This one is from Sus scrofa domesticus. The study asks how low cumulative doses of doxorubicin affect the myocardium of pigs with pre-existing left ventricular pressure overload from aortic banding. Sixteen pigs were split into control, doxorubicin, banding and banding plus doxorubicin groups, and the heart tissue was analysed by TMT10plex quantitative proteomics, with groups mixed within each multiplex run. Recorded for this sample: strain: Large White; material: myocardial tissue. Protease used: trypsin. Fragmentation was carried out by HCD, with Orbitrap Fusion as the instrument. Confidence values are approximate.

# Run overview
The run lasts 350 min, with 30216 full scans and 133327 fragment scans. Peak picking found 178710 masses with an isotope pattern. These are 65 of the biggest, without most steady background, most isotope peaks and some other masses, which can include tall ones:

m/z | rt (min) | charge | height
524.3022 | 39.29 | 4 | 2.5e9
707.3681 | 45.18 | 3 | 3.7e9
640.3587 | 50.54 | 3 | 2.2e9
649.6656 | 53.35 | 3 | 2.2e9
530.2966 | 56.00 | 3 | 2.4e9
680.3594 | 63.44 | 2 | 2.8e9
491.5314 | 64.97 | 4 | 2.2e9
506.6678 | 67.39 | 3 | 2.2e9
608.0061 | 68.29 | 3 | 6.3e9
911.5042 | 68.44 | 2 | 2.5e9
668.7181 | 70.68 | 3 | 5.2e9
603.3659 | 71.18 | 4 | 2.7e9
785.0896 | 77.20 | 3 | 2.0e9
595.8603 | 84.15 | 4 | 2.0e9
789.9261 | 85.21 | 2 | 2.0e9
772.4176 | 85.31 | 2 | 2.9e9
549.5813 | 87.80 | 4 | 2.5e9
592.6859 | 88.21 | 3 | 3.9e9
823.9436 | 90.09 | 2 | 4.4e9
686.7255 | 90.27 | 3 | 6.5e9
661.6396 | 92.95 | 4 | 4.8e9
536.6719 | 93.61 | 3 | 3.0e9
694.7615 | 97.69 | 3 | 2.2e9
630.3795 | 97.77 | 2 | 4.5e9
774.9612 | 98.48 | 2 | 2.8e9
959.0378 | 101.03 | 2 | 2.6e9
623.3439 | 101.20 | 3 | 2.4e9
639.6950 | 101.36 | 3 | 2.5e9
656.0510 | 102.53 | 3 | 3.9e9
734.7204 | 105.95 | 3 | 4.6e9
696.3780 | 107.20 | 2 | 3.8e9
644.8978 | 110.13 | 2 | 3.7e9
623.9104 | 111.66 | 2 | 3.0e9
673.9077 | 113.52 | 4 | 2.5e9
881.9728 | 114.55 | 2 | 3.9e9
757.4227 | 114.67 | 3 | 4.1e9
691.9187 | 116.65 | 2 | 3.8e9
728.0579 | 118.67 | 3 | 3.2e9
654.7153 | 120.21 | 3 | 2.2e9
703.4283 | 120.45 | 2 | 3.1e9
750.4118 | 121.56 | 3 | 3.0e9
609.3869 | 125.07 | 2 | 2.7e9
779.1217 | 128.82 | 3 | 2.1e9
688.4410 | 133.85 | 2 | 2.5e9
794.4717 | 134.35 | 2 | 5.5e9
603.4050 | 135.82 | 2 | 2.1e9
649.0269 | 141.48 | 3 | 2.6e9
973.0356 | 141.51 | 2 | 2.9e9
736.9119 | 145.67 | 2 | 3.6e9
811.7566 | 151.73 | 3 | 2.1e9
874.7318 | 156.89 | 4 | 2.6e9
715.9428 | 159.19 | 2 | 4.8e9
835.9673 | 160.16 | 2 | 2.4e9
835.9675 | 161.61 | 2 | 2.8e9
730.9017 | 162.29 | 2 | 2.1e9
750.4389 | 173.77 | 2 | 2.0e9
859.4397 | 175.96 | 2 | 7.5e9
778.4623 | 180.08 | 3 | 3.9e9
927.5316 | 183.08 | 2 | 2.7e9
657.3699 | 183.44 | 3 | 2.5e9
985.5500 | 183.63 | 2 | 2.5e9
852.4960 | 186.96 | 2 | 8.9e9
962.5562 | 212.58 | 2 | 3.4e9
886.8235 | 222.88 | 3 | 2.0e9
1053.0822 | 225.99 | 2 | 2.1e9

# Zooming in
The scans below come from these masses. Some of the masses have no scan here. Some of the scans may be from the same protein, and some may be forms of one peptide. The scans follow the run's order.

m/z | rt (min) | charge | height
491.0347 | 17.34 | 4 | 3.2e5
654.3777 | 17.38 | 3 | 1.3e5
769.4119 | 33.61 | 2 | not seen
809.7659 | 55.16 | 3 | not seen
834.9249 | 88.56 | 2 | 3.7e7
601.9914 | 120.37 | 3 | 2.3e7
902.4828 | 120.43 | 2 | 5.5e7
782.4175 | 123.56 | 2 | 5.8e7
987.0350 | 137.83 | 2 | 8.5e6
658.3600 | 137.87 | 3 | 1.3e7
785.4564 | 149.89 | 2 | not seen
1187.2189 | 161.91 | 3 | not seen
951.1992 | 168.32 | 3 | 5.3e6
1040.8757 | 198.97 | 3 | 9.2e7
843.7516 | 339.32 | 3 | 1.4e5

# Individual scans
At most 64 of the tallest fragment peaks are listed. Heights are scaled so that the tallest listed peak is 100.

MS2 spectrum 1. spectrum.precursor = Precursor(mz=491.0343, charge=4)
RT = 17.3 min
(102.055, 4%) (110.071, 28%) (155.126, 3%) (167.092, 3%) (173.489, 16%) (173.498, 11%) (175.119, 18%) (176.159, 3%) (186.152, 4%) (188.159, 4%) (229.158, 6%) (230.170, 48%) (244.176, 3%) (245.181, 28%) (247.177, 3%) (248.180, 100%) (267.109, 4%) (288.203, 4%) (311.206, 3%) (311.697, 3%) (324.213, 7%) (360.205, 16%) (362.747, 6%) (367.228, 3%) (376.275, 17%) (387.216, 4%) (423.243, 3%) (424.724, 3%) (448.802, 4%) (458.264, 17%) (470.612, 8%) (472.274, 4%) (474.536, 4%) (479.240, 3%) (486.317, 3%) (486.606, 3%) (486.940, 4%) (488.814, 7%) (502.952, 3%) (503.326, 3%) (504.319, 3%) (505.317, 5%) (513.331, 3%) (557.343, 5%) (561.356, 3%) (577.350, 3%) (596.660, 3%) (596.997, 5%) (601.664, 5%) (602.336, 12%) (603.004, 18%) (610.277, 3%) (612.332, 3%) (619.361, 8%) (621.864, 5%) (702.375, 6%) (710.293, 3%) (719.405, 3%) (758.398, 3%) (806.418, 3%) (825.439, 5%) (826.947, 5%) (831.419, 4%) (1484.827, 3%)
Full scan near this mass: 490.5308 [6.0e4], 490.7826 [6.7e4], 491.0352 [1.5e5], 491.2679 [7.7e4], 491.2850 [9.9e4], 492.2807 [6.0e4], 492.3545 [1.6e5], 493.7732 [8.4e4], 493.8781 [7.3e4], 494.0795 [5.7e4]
Putative peptide: [+229.1629]-ARFDEHK[+229.1629]NEK[+229.1629], probability 99%
Labelled peaks: imm(E) = 102.055, imm(H) = 110.071, b2++ = 229.158, intact tag = 230.170, b4++ = 360.205, y1 = 376.275, b5++ = 424.724, y4++ = 488.814, y2 = 505.317, y5++ = 557.343, y3-NH3 = 602.336, y3 = 619.361, y6++ = 621.864, b4-NH3 = 702.375, b4 = 719.405, b5-NH3 = 831.419

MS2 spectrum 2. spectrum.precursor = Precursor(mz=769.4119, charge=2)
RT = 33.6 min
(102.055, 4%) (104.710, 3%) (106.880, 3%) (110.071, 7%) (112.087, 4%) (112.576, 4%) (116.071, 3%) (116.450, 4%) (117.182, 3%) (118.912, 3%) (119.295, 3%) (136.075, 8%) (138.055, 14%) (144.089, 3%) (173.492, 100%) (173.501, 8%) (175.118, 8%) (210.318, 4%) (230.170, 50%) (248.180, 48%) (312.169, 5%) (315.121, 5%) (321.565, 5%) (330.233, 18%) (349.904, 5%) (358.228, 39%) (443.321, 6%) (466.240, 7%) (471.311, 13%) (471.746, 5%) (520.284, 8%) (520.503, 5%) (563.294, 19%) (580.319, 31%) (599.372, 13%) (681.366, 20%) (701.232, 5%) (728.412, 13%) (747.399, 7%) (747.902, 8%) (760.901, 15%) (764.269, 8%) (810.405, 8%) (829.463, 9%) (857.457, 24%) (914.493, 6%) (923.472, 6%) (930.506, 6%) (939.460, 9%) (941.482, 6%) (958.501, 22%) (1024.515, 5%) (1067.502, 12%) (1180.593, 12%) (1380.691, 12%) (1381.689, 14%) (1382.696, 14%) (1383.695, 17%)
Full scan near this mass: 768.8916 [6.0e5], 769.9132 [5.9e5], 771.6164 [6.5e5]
Putative peptide: [+229.1629]-QLQEETPPGGPR, probability 99%
Labelled peaks: imm(E) = 102.055, imm(R-NH3) = 112.087, y1 = 175.118, intact tag = 230.170, y3-NH3 = 312.169, a1 = 330.233, b1 = 358.228, a2 = 443.321, y5-NH3 = 466.240, b2 = 471.311, y6-NH3 = 563.294, y6 = 580.319, b3 = 599.372, y7 = 681.366, b4 = 728.412, prec-NH3++ = 760.901, y8 = 810.405, a5 = 829.463, b5 = 857.457, a6 = 930.506, b6-NH3 = 941.482, b6 = 958.501, y10 = 1067.502, y11 = 1180.593

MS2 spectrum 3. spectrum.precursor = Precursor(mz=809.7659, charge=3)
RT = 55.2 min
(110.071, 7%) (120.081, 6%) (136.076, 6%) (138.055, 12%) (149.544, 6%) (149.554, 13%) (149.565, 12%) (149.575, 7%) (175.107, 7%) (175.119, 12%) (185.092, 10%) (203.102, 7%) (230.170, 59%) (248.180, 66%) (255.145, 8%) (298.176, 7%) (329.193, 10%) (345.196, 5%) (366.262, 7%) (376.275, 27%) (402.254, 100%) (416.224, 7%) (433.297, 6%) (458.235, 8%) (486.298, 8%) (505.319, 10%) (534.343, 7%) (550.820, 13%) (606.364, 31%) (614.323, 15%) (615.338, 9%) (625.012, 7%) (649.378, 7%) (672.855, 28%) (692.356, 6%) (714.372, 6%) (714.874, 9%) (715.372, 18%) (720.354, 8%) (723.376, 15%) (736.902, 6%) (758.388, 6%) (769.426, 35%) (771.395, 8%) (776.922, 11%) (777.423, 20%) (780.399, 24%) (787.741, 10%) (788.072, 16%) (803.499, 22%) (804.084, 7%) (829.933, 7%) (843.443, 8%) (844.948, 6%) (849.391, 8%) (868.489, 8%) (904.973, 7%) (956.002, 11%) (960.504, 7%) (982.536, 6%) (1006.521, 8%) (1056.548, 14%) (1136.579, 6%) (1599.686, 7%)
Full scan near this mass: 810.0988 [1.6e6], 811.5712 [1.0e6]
Putative peptide: [+229.1629]-K[+229.1629]TDPAEEDTNVYTEK[+229.1629], probability 99%
Labelled peaks: imm(Y) = 136.076, intact tag = 230.170, y1 = 376.275, b3++ = 402.254, b5++ = 486.298, y2 = 505.319, b6++ = 550.820, y3 = 606.364, b7++ = 615.338, b8++ = 672.855, b9-H2O++ = 714.372, b9-H2O++ isotope = 714.874, b9++ = 723.376, y4 = 769.426, b10-H2O++ = 771.395, b10++ = 780.399, b3 = 803.499, prec-NH3+++ = 804.084, b11++ = 829.933, y5 = 868.489, y6 = 982.536

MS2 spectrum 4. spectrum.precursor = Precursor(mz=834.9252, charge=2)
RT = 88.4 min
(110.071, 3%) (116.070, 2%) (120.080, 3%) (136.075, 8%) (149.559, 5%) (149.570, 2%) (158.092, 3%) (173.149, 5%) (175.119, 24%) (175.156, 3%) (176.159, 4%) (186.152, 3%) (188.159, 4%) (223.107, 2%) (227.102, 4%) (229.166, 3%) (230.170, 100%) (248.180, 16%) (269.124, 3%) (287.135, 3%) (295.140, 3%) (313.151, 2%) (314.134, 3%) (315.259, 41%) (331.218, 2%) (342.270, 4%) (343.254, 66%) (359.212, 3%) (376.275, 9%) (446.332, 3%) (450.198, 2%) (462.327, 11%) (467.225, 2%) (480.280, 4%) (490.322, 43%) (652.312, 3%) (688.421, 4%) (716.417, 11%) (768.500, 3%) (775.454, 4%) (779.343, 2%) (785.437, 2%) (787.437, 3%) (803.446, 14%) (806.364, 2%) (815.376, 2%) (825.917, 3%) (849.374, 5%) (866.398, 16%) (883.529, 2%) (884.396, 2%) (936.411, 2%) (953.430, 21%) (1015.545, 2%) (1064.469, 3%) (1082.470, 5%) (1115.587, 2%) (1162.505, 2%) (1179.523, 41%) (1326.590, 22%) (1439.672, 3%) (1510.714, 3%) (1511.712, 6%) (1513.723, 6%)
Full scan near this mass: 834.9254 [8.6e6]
Putative peptide: [+229.1629]-IFPESPGGTSYER, probability 99%
Labelled peaks: imm(F) = 120.080, imm(Y) = 136.075, y1-NH3 = 158.092, y1 = 175.119, internal PE = 227.102, intact tag = 230.170, y2-NH3 = 287.135, internal PGGT = 313.151, internal PES = 314.134, a1 = 315.259, b1 = 343.254, y3-NH3 = 450.198, a2 = 462.327, y3 = 467.225, b2 = 490.322, a4 = 688.421, b4 = 716.417, a5 = 775.454, b5-H2O = 785.437, b5 = 803.446, prec-H2O++ = 825.917, y8-NH3 = 849.374, y8 = 866.398, y9-NH3 = 936.411, y9 = 953.430, y10-H2O = 1064.469, y10 = 1082.470, b9 = 1115.587, y11-NH3 = 1162.505, y11 = 1179.523, y12 = 1326.590

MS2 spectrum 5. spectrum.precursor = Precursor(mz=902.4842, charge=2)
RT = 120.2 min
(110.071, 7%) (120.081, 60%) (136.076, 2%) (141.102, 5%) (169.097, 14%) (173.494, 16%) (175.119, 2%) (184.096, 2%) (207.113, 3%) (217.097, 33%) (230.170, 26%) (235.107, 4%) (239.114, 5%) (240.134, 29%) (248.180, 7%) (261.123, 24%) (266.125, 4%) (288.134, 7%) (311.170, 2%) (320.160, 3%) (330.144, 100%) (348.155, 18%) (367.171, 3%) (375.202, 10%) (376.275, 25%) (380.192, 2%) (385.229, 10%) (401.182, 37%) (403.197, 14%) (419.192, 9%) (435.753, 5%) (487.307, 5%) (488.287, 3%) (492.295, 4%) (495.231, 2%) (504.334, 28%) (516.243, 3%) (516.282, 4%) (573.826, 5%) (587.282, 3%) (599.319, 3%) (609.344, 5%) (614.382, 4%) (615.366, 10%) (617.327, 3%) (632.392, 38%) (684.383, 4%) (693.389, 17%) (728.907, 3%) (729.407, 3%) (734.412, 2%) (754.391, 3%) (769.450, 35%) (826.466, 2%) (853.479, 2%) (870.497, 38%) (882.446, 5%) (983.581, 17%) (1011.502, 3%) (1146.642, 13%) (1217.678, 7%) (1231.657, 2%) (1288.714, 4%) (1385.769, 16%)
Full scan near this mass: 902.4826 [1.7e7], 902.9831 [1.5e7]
Putative peptide: [+42.0106]-AFSAPAAYLTHQQK[+229.1629], probability 99%
Labelled peaks: imm(H) = 110.071, imm(F) = 120.081, imm(Y) = 136.076, internal AP-CO = 141.102, internal AP = 169.097, internal FS-CO = 207.113, internal FS-H2O = 217.097, intact tag = 230.170, internal FS = 235.107, internal TH = 239.114, internal APA = 240.134, b2 = 261.123, internal HQ = 266.125, internal APAA = 311.170, a3 = 320.160, b3-H2O = 330.144, b3 = 348.155, internal THQ = 367.171, y1 = 376.275, b4-H2O = 401.182, internal FSAP = 403.197, b4 = 419.192, y2-NH3 = 487.307, internal THQQ = 495.231, y2 = 504.334, b5 = 516.243, internal PAAYL = 516.282, y7++ = 573.826, b6 = 587.282, y8++ = 609.344, y3-H2O = 614.382, y3-NH3 = 615.366, internal PAAYLT = 617.327, y3 = 632.392, y10-H2O++ = 684.383, y10++ = 693.389, y11++ = 728.907, y11++ isotope = 729.407, y4 = 769.450, y5-NH3 = 853.479, y5 = 870.497, y6 = 983.581, y7 = 1146.642, y8 = 1217.678, y9 = 1288.714, y10 = 1385.769

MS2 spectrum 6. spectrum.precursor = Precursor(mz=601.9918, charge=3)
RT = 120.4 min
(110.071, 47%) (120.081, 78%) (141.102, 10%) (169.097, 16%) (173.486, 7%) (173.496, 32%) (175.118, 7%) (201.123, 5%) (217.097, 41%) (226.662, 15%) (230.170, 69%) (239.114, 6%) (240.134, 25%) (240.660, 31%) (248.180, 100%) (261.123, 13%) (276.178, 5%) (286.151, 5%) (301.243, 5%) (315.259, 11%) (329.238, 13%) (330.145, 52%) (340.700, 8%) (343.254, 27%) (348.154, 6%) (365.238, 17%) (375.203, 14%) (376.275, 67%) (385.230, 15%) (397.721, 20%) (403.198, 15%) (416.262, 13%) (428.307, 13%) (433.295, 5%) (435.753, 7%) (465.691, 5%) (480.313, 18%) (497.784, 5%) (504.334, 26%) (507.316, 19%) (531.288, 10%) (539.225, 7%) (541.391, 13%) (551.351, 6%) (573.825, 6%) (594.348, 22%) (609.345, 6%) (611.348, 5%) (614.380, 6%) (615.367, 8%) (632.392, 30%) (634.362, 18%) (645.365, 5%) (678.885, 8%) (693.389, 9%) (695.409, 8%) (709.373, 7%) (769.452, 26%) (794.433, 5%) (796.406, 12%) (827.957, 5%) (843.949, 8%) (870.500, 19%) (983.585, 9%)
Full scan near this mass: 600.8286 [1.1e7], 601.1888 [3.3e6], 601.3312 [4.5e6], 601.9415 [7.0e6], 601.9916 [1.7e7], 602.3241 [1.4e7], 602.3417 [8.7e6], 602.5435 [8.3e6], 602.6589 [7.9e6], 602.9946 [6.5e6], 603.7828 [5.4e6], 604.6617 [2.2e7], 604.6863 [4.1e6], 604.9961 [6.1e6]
The same neutral mass as scan 5, in a different charge state and at about the same time. The peaks in common include that scan's y2, y3, y4, y5, y6, y7++, y8++ and y10++.
Putative peptide: [+42.0106]-AFSAPAAYLTHQQK[+229.1629], probability 99%
Labelled peaks: imm(H) = 110.071, imm(F) = 120.081, intact tag = 230.170, internal APA = 240.134, b2 = 261.123, b3-H2O = 330.145, b3 = 348.154, y1 = 376.275, y4++ = 385.230, internal FSAP = 403.198, y5++ = 435.753, y2 = 504.334, y7++ = 573.825, y8++ = 609.345, y3-H2O = 614.380, y3-NH3 = 615.367, y3 = 632.392, y10++ = 693.389, y4 = 769.452, y5 = 870.500, y6 = 983.585

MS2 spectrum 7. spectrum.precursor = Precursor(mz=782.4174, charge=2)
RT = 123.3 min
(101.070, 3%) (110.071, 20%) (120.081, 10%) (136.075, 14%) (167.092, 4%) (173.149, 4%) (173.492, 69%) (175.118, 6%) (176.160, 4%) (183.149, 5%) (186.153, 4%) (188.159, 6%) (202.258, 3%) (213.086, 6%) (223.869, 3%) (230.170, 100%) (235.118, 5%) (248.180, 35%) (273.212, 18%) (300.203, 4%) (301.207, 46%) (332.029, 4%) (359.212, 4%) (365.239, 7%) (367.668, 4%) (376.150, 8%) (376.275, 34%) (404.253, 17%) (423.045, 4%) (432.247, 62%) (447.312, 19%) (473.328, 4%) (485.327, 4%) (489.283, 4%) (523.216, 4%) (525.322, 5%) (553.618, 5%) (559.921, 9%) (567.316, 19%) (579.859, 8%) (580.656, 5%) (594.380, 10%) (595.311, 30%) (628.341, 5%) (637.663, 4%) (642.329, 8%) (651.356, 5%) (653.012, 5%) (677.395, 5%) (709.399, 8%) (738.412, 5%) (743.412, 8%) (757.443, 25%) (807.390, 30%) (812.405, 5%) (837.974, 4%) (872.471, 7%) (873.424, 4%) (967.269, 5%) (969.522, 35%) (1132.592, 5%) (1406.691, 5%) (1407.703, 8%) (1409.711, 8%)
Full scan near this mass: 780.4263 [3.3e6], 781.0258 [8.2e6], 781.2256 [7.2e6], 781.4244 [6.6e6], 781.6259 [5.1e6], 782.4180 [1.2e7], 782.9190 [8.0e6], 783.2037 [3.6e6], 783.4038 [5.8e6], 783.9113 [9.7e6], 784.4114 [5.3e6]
Putative peptide: [+229.1629]-AMYPDYFAK[+229.1629], probability 99%
Labelled peaks: imm(F) = 120.081, imm(Y) = 136.075, internal PD = 213.086, intact tag = 230.170, a1 = 273.212, b1 = 301.207, internal YPD = 376.150, y1 = 376.275, a2 = 404.253, b2 = 432.247, y2 = 447.312, internal PDYF = 523.216, a3 = 567.316, y3 = 594.380, b3 = 595.311, y4 = 757.443, b5 = 807.390, y5 = 872.471, y6 = 969.522, y7 = 1132.592

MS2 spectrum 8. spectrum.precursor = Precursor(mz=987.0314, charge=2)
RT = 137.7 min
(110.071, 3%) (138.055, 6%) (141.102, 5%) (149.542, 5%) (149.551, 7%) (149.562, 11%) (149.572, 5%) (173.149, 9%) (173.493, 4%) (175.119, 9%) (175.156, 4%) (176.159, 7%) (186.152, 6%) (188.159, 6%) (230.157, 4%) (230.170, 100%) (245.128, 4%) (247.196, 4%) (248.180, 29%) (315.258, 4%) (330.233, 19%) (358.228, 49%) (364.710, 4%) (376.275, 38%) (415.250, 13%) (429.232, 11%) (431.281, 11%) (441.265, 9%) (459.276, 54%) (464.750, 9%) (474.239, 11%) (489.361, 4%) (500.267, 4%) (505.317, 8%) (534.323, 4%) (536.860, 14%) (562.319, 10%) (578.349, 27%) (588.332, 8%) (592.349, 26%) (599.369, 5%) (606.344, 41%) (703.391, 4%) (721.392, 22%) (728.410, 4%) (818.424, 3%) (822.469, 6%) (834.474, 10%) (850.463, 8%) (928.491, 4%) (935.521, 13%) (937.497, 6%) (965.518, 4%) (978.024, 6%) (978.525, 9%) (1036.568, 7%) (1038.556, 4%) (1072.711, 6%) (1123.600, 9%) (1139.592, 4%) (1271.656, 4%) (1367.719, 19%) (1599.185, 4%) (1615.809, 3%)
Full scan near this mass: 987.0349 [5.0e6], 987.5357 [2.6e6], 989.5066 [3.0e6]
Putative peptide: [+229.1629]-QTFPFSTTIESEK[+229.1629], probability 99%
Labelled peaks: intact tag = 230.170, internal FP = 245.128, a1 = 330.233, b1 = 358.228, y1 = 376.275, a2 = 431.281, b2-H2O = 441.265, b2 = 459.276, y2 = 505.317, a3 = 578.349, b3-H2O = 588.332, y3 = 592.349, b3 = 606.344, b4 = 703.391, y4 = 721.392, a5 = 822.469, y5 = 834.474, b5 = 850.463, y6 = 935.521, b6 = 937.497, prec-H2O++ = 978.024, prec-NH3++ = 978.525, y7 = 1036.568, y8 = 1123.600, b8 = 1139.592, y10 = 1367.719

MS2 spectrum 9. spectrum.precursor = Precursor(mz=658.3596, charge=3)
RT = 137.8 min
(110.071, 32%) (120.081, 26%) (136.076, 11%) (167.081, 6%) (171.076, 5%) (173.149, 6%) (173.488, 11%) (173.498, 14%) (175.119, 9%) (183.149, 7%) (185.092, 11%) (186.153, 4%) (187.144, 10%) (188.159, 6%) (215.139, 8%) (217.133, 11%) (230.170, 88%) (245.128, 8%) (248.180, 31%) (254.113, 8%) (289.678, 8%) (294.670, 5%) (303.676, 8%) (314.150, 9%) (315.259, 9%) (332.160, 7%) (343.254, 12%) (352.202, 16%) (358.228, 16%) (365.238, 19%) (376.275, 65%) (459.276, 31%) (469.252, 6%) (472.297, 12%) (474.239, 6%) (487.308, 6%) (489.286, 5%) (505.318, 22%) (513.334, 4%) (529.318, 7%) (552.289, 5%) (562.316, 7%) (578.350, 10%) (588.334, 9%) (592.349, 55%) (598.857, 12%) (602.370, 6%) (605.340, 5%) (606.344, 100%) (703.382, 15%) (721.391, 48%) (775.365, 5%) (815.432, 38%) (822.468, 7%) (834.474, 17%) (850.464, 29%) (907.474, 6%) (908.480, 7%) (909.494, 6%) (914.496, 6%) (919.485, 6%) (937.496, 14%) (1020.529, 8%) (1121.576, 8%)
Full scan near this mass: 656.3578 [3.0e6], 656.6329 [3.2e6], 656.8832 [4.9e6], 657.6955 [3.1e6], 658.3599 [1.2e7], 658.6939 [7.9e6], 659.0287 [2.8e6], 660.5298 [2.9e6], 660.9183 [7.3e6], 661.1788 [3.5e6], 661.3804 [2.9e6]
The same neutral mass as scan 8, in a different charge state and at about the same time. The peaks in common include that scan's b3, b5, b6, y1, y2, y3, y4 and y5.
Putative peptide: [+229.1629]-QTFPFSTTIESEK[+229.1629], probability 99%
Labelled peaks: imm(F) = 120.081, internal TI-CO = 187.144, internal TI = 215.139, internal FP-CO = 217.133, intact tag = 230.170, internal FP = 245.128, internal PFS-H2O = 314.150, internal PFS = 332.160, b1 = 358.228, y1 = 376.275, b2 = 459.276, y2-H2O = 487.308, y2 = 505.318, a3 = 578.350, b3-H2O = 588.334, y3 = 592.349, b3 = 606.344, y4-H2O = 703.382, y4 = 721.391, a5 = 822.468, y5 = 834.474, b5 = 850.464, b6-H2O = 919.485, b6 = 937.496, b7-H2O = 1020.529, b8-H2O = 1121.576

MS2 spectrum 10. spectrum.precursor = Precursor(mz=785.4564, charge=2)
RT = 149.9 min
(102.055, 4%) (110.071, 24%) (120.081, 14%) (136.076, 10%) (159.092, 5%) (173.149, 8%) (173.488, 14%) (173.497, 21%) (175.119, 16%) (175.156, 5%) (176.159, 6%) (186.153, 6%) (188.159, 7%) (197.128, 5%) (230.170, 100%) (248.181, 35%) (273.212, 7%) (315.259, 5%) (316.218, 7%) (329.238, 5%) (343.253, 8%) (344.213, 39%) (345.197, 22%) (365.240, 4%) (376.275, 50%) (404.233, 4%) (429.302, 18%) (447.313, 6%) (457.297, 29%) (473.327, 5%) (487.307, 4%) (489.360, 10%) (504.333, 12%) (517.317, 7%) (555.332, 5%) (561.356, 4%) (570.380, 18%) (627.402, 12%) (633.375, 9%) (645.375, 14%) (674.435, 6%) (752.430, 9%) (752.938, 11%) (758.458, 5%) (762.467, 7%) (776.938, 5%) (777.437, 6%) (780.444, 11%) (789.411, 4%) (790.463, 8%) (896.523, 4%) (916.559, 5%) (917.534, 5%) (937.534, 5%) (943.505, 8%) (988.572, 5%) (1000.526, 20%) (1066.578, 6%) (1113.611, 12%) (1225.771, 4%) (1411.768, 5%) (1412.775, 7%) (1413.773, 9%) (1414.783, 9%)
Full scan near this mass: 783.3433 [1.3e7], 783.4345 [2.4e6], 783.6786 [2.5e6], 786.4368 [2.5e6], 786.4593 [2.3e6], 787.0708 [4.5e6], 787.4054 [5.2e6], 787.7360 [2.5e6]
Putative peptide: [+229.1629]-NIIGYFEQK[+229.1629], probability 99%
Labelled peaks: imm(E) = 102.055, imm(F) = 120.081, imm(Y) = 136.076, intact tag = 230.170, a1 = 316.218, b1 = 344.213, y1 = 376.275, a2 = 429.302, b2 = 457.297, y2-NH3 = 487.307, y2 = 504.333, b3 = 570.380, b4 = 627.402, y3 = 633.375, a5 = 762.467, prec-NH3++ = 776.938, prec-NH3++ isotope = 777.437, y4 = 780.444, b5 = 790.463, b6 = 937.534, y5 = 943.505, y6 = 1000.526, b7 = 1066.578, y7 = 1113.611

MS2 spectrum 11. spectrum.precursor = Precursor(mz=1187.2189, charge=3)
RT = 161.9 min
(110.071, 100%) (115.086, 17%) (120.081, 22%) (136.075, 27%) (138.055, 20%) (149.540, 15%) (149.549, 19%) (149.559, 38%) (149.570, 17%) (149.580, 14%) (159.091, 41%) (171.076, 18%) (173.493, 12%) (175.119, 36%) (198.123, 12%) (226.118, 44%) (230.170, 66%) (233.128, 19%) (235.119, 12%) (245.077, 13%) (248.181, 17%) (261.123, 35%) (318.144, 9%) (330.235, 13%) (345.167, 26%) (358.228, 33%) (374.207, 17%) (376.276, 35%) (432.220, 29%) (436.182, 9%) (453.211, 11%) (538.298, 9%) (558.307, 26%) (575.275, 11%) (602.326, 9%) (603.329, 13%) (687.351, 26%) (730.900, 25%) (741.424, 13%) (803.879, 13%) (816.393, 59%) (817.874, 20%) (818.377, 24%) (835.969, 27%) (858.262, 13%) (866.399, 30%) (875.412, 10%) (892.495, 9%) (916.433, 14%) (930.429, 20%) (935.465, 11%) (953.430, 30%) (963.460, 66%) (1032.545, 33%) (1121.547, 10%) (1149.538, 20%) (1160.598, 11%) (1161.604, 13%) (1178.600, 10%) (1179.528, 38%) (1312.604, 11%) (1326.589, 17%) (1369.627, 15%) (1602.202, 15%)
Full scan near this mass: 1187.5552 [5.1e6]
Putative peptide: [+229.1629]-QAEEEFWYGQHPQPYIFPESPGGTSYER with an M+1 precursor, probability 99%
Labelled peaks: imm(H) = 110.071, imm(F) = 120.081, imm(Y) = 136.075, imm(W) = 159.091, y1 = 175.119, internal PQ-CO = 198.123, internal PQ = 226.118, intact tag = 230.170, internal PY-CO = 233.128, internal HP = 235.119, internal PY = 261.123, a1 = 330.235, b1 = 358.228, internal PYI = 374.207, b3 = 558.307, b4 = 687.351, b5 = 816.393, b11++ = 817.874, b11++ isotope = 818.377, y8 = 866.399, b13++ = 930.429, a6 = 935.465, y9 = 953.430, b6 = 963.460, a7 = 1121.547, b7 = 1149.538, y11 = 1179.528, b8 = 1312.604, y12 = 1326.589, b9 = 1369.627

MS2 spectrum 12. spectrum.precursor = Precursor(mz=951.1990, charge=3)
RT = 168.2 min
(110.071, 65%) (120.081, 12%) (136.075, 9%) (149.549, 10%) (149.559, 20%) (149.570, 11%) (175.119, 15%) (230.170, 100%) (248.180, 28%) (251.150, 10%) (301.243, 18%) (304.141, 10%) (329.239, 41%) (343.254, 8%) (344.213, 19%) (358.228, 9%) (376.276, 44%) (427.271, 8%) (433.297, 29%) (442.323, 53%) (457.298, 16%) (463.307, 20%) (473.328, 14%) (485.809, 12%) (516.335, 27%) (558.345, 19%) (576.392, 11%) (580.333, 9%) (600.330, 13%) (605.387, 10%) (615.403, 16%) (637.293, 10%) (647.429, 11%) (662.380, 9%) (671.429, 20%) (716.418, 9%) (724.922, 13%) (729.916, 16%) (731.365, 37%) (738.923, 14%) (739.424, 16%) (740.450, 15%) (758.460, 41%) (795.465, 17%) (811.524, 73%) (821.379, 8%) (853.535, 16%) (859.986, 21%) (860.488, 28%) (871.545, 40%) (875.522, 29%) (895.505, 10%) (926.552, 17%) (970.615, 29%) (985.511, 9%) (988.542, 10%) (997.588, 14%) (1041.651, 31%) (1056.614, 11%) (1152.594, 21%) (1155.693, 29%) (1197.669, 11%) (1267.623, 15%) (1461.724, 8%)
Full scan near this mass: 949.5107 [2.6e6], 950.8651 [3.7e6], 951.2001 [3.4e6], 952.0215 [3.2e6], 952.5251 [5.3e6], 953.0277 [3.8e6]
Putative peptide: none found
Seems to contain ions of: [+229.1629]-NITLSLVANPSHLEAADPVVM[+15.9949]GK[+229.1629], charge 3, m/z 950.86; its peaks: y1 = 376.276, y2 = 433.297, b2 = 457.298, b3 = 558.345, y3 = 580.333, b4 = 671.429, b5 = 758.460, b6 = 871.545, y6 = 875.522, b7 = 970.615, b8 = 1041.651, b9 = 1155.693

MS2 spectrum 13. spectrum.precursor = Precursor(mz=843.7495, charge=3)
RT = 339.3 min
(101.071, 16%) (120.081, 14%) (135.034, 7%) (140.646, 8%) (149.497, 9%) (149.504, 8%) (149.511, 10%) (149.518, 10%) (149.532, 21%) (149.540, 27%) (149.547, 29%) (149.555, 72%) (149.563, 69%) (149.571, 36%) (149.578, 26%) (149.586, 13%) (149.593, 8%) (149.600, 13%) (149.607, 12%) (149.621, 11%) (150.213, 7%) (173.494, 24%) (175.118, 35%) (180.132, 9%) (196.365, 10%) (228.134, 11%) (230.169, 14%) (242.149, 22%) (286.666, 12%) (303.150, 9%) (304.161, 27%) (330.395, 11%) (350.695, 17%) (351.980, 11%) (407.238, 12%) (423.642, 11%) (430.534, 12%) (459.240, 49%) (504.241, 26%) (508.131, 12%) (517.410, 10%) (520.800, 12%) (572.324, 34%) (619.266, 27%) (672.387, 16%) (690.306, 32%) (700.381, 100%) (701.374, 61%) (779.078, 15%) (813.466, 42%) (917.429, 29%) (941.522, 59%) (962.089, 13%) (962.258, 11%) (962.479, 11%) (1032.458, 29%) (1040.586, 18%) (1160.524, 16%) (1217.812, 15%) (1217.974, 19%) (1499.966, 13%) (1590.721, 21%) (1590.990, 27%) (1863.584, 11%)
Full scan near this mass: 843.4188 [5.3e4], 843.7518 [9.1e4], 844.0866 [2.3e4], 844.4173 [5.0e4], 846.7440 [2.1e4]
Putative peptide: no confident match
Seems to contain ions of: [+229.1629]-NDLQLQVQAEQDNLADAEER, charge 3, m/z 843.42; its peaks: y1 = 175.118, y2 = 304.161, b2 = 459.240, y4 = 504.241, b3 = 572.324, y5 = 619.266, y6 = 690.306, b4 = 700.381, b5 = 813.466, y8 = 917.429, b6 = 941.522, y9 = 1032.458, y10 = 1160.524

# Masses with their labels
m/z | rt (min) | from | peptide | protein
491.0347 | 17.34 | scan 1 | [+229.1629]-ARFDEHK[+229.1629]NEK[+229.1629] | NADH dehydrogenase [ubiquinone] 1 beta subcomplex subunit 9 (A0A8D1V2C8)
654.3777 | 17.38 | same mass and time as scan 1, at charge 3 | [+229.1629]-ARFDEHK[+229.1629]NEK[+229.1629] | NADH dehydrogenase [ubiquinone] 1 beta subcomplex subunit 9 (A0A8D1V2C8)
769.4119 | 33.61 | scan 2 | [+229.1629]-QLQEETPPGGPR | NADH dehydrogenase [ubiquinone] 1 beta subcomplex subunit 9 (A0A8D1V2C8)
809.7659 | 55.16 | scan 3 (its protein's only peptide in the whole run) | [+229.1629]-K[+229.1629]TDPAEEDTNVYTEK[+229.1629] | Syndecan (A0A8D0THC8) (rests on one peptide)
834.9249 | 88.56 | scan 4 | [+229.1629]-IFPESPGGTSYER | NADH dehydrogenase [ubiquinone] 1 beta subcomplex subunit 9 (A0A8D1V2C8)
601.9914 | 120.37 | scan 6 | [+42.0106]-AFSAPAAYLTHQQK[+229.1629] | NADH dehydrogenase [ubiquinone] 1 beta subcomplex subunit 9 (A0A8D1V2C8)
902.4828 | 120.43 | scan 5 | [+42.0106]-AFSAPAAYLTHQQK[+229.1629] | NADH dehydrogenase [ubiquinone] 1 beta subcomplex subunit 9 (A0A8D1V2C8)
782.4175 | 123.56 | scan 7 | [+229.1629]-AMYPDYFAK[+229.1629] | NADH dehydrogenase [ubiquinone] 1 beta subcomplex subunit 9 (A0A8D1V2C8)
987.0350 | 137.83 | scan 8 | [+229.1629]-QTFPFSTTIESEK[+229.1629] | C15H2orf88
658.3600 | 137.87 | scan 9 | [+229.1629]-QTFPFSTTIESEK[+229.1629] | C15H2orf88
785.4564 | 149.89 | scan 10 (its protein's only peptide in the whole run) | [+229.1629]-NIIGYFEQK[+229.1629] | ERP44 (rests on one peptide)
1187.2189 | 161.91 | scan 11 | [+229.1629]-QAEEEFWYGQHPQPYIFPESPGGTSYER with an M+1 precursor | NADH dehydrogenase [ubiquinone] 1 beta subcomplex subunit 9 (A0A8D1V2C8)
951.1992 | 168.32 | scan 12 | unknown | -
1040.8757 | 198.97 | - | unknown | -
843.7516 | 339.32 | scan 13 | unknown | -

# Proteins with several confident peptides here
- Scans 1, 2, 4, 5, 6, 7 and 11: 6 peptides of NADH dehydrogenase [ubiquinone] 1 beta subcomplex subunit 9 (A0A8D1V2C8). These scans cover residues 44-57, 88-97, 108-135, 155-163 and 181-192 of its 234 residues.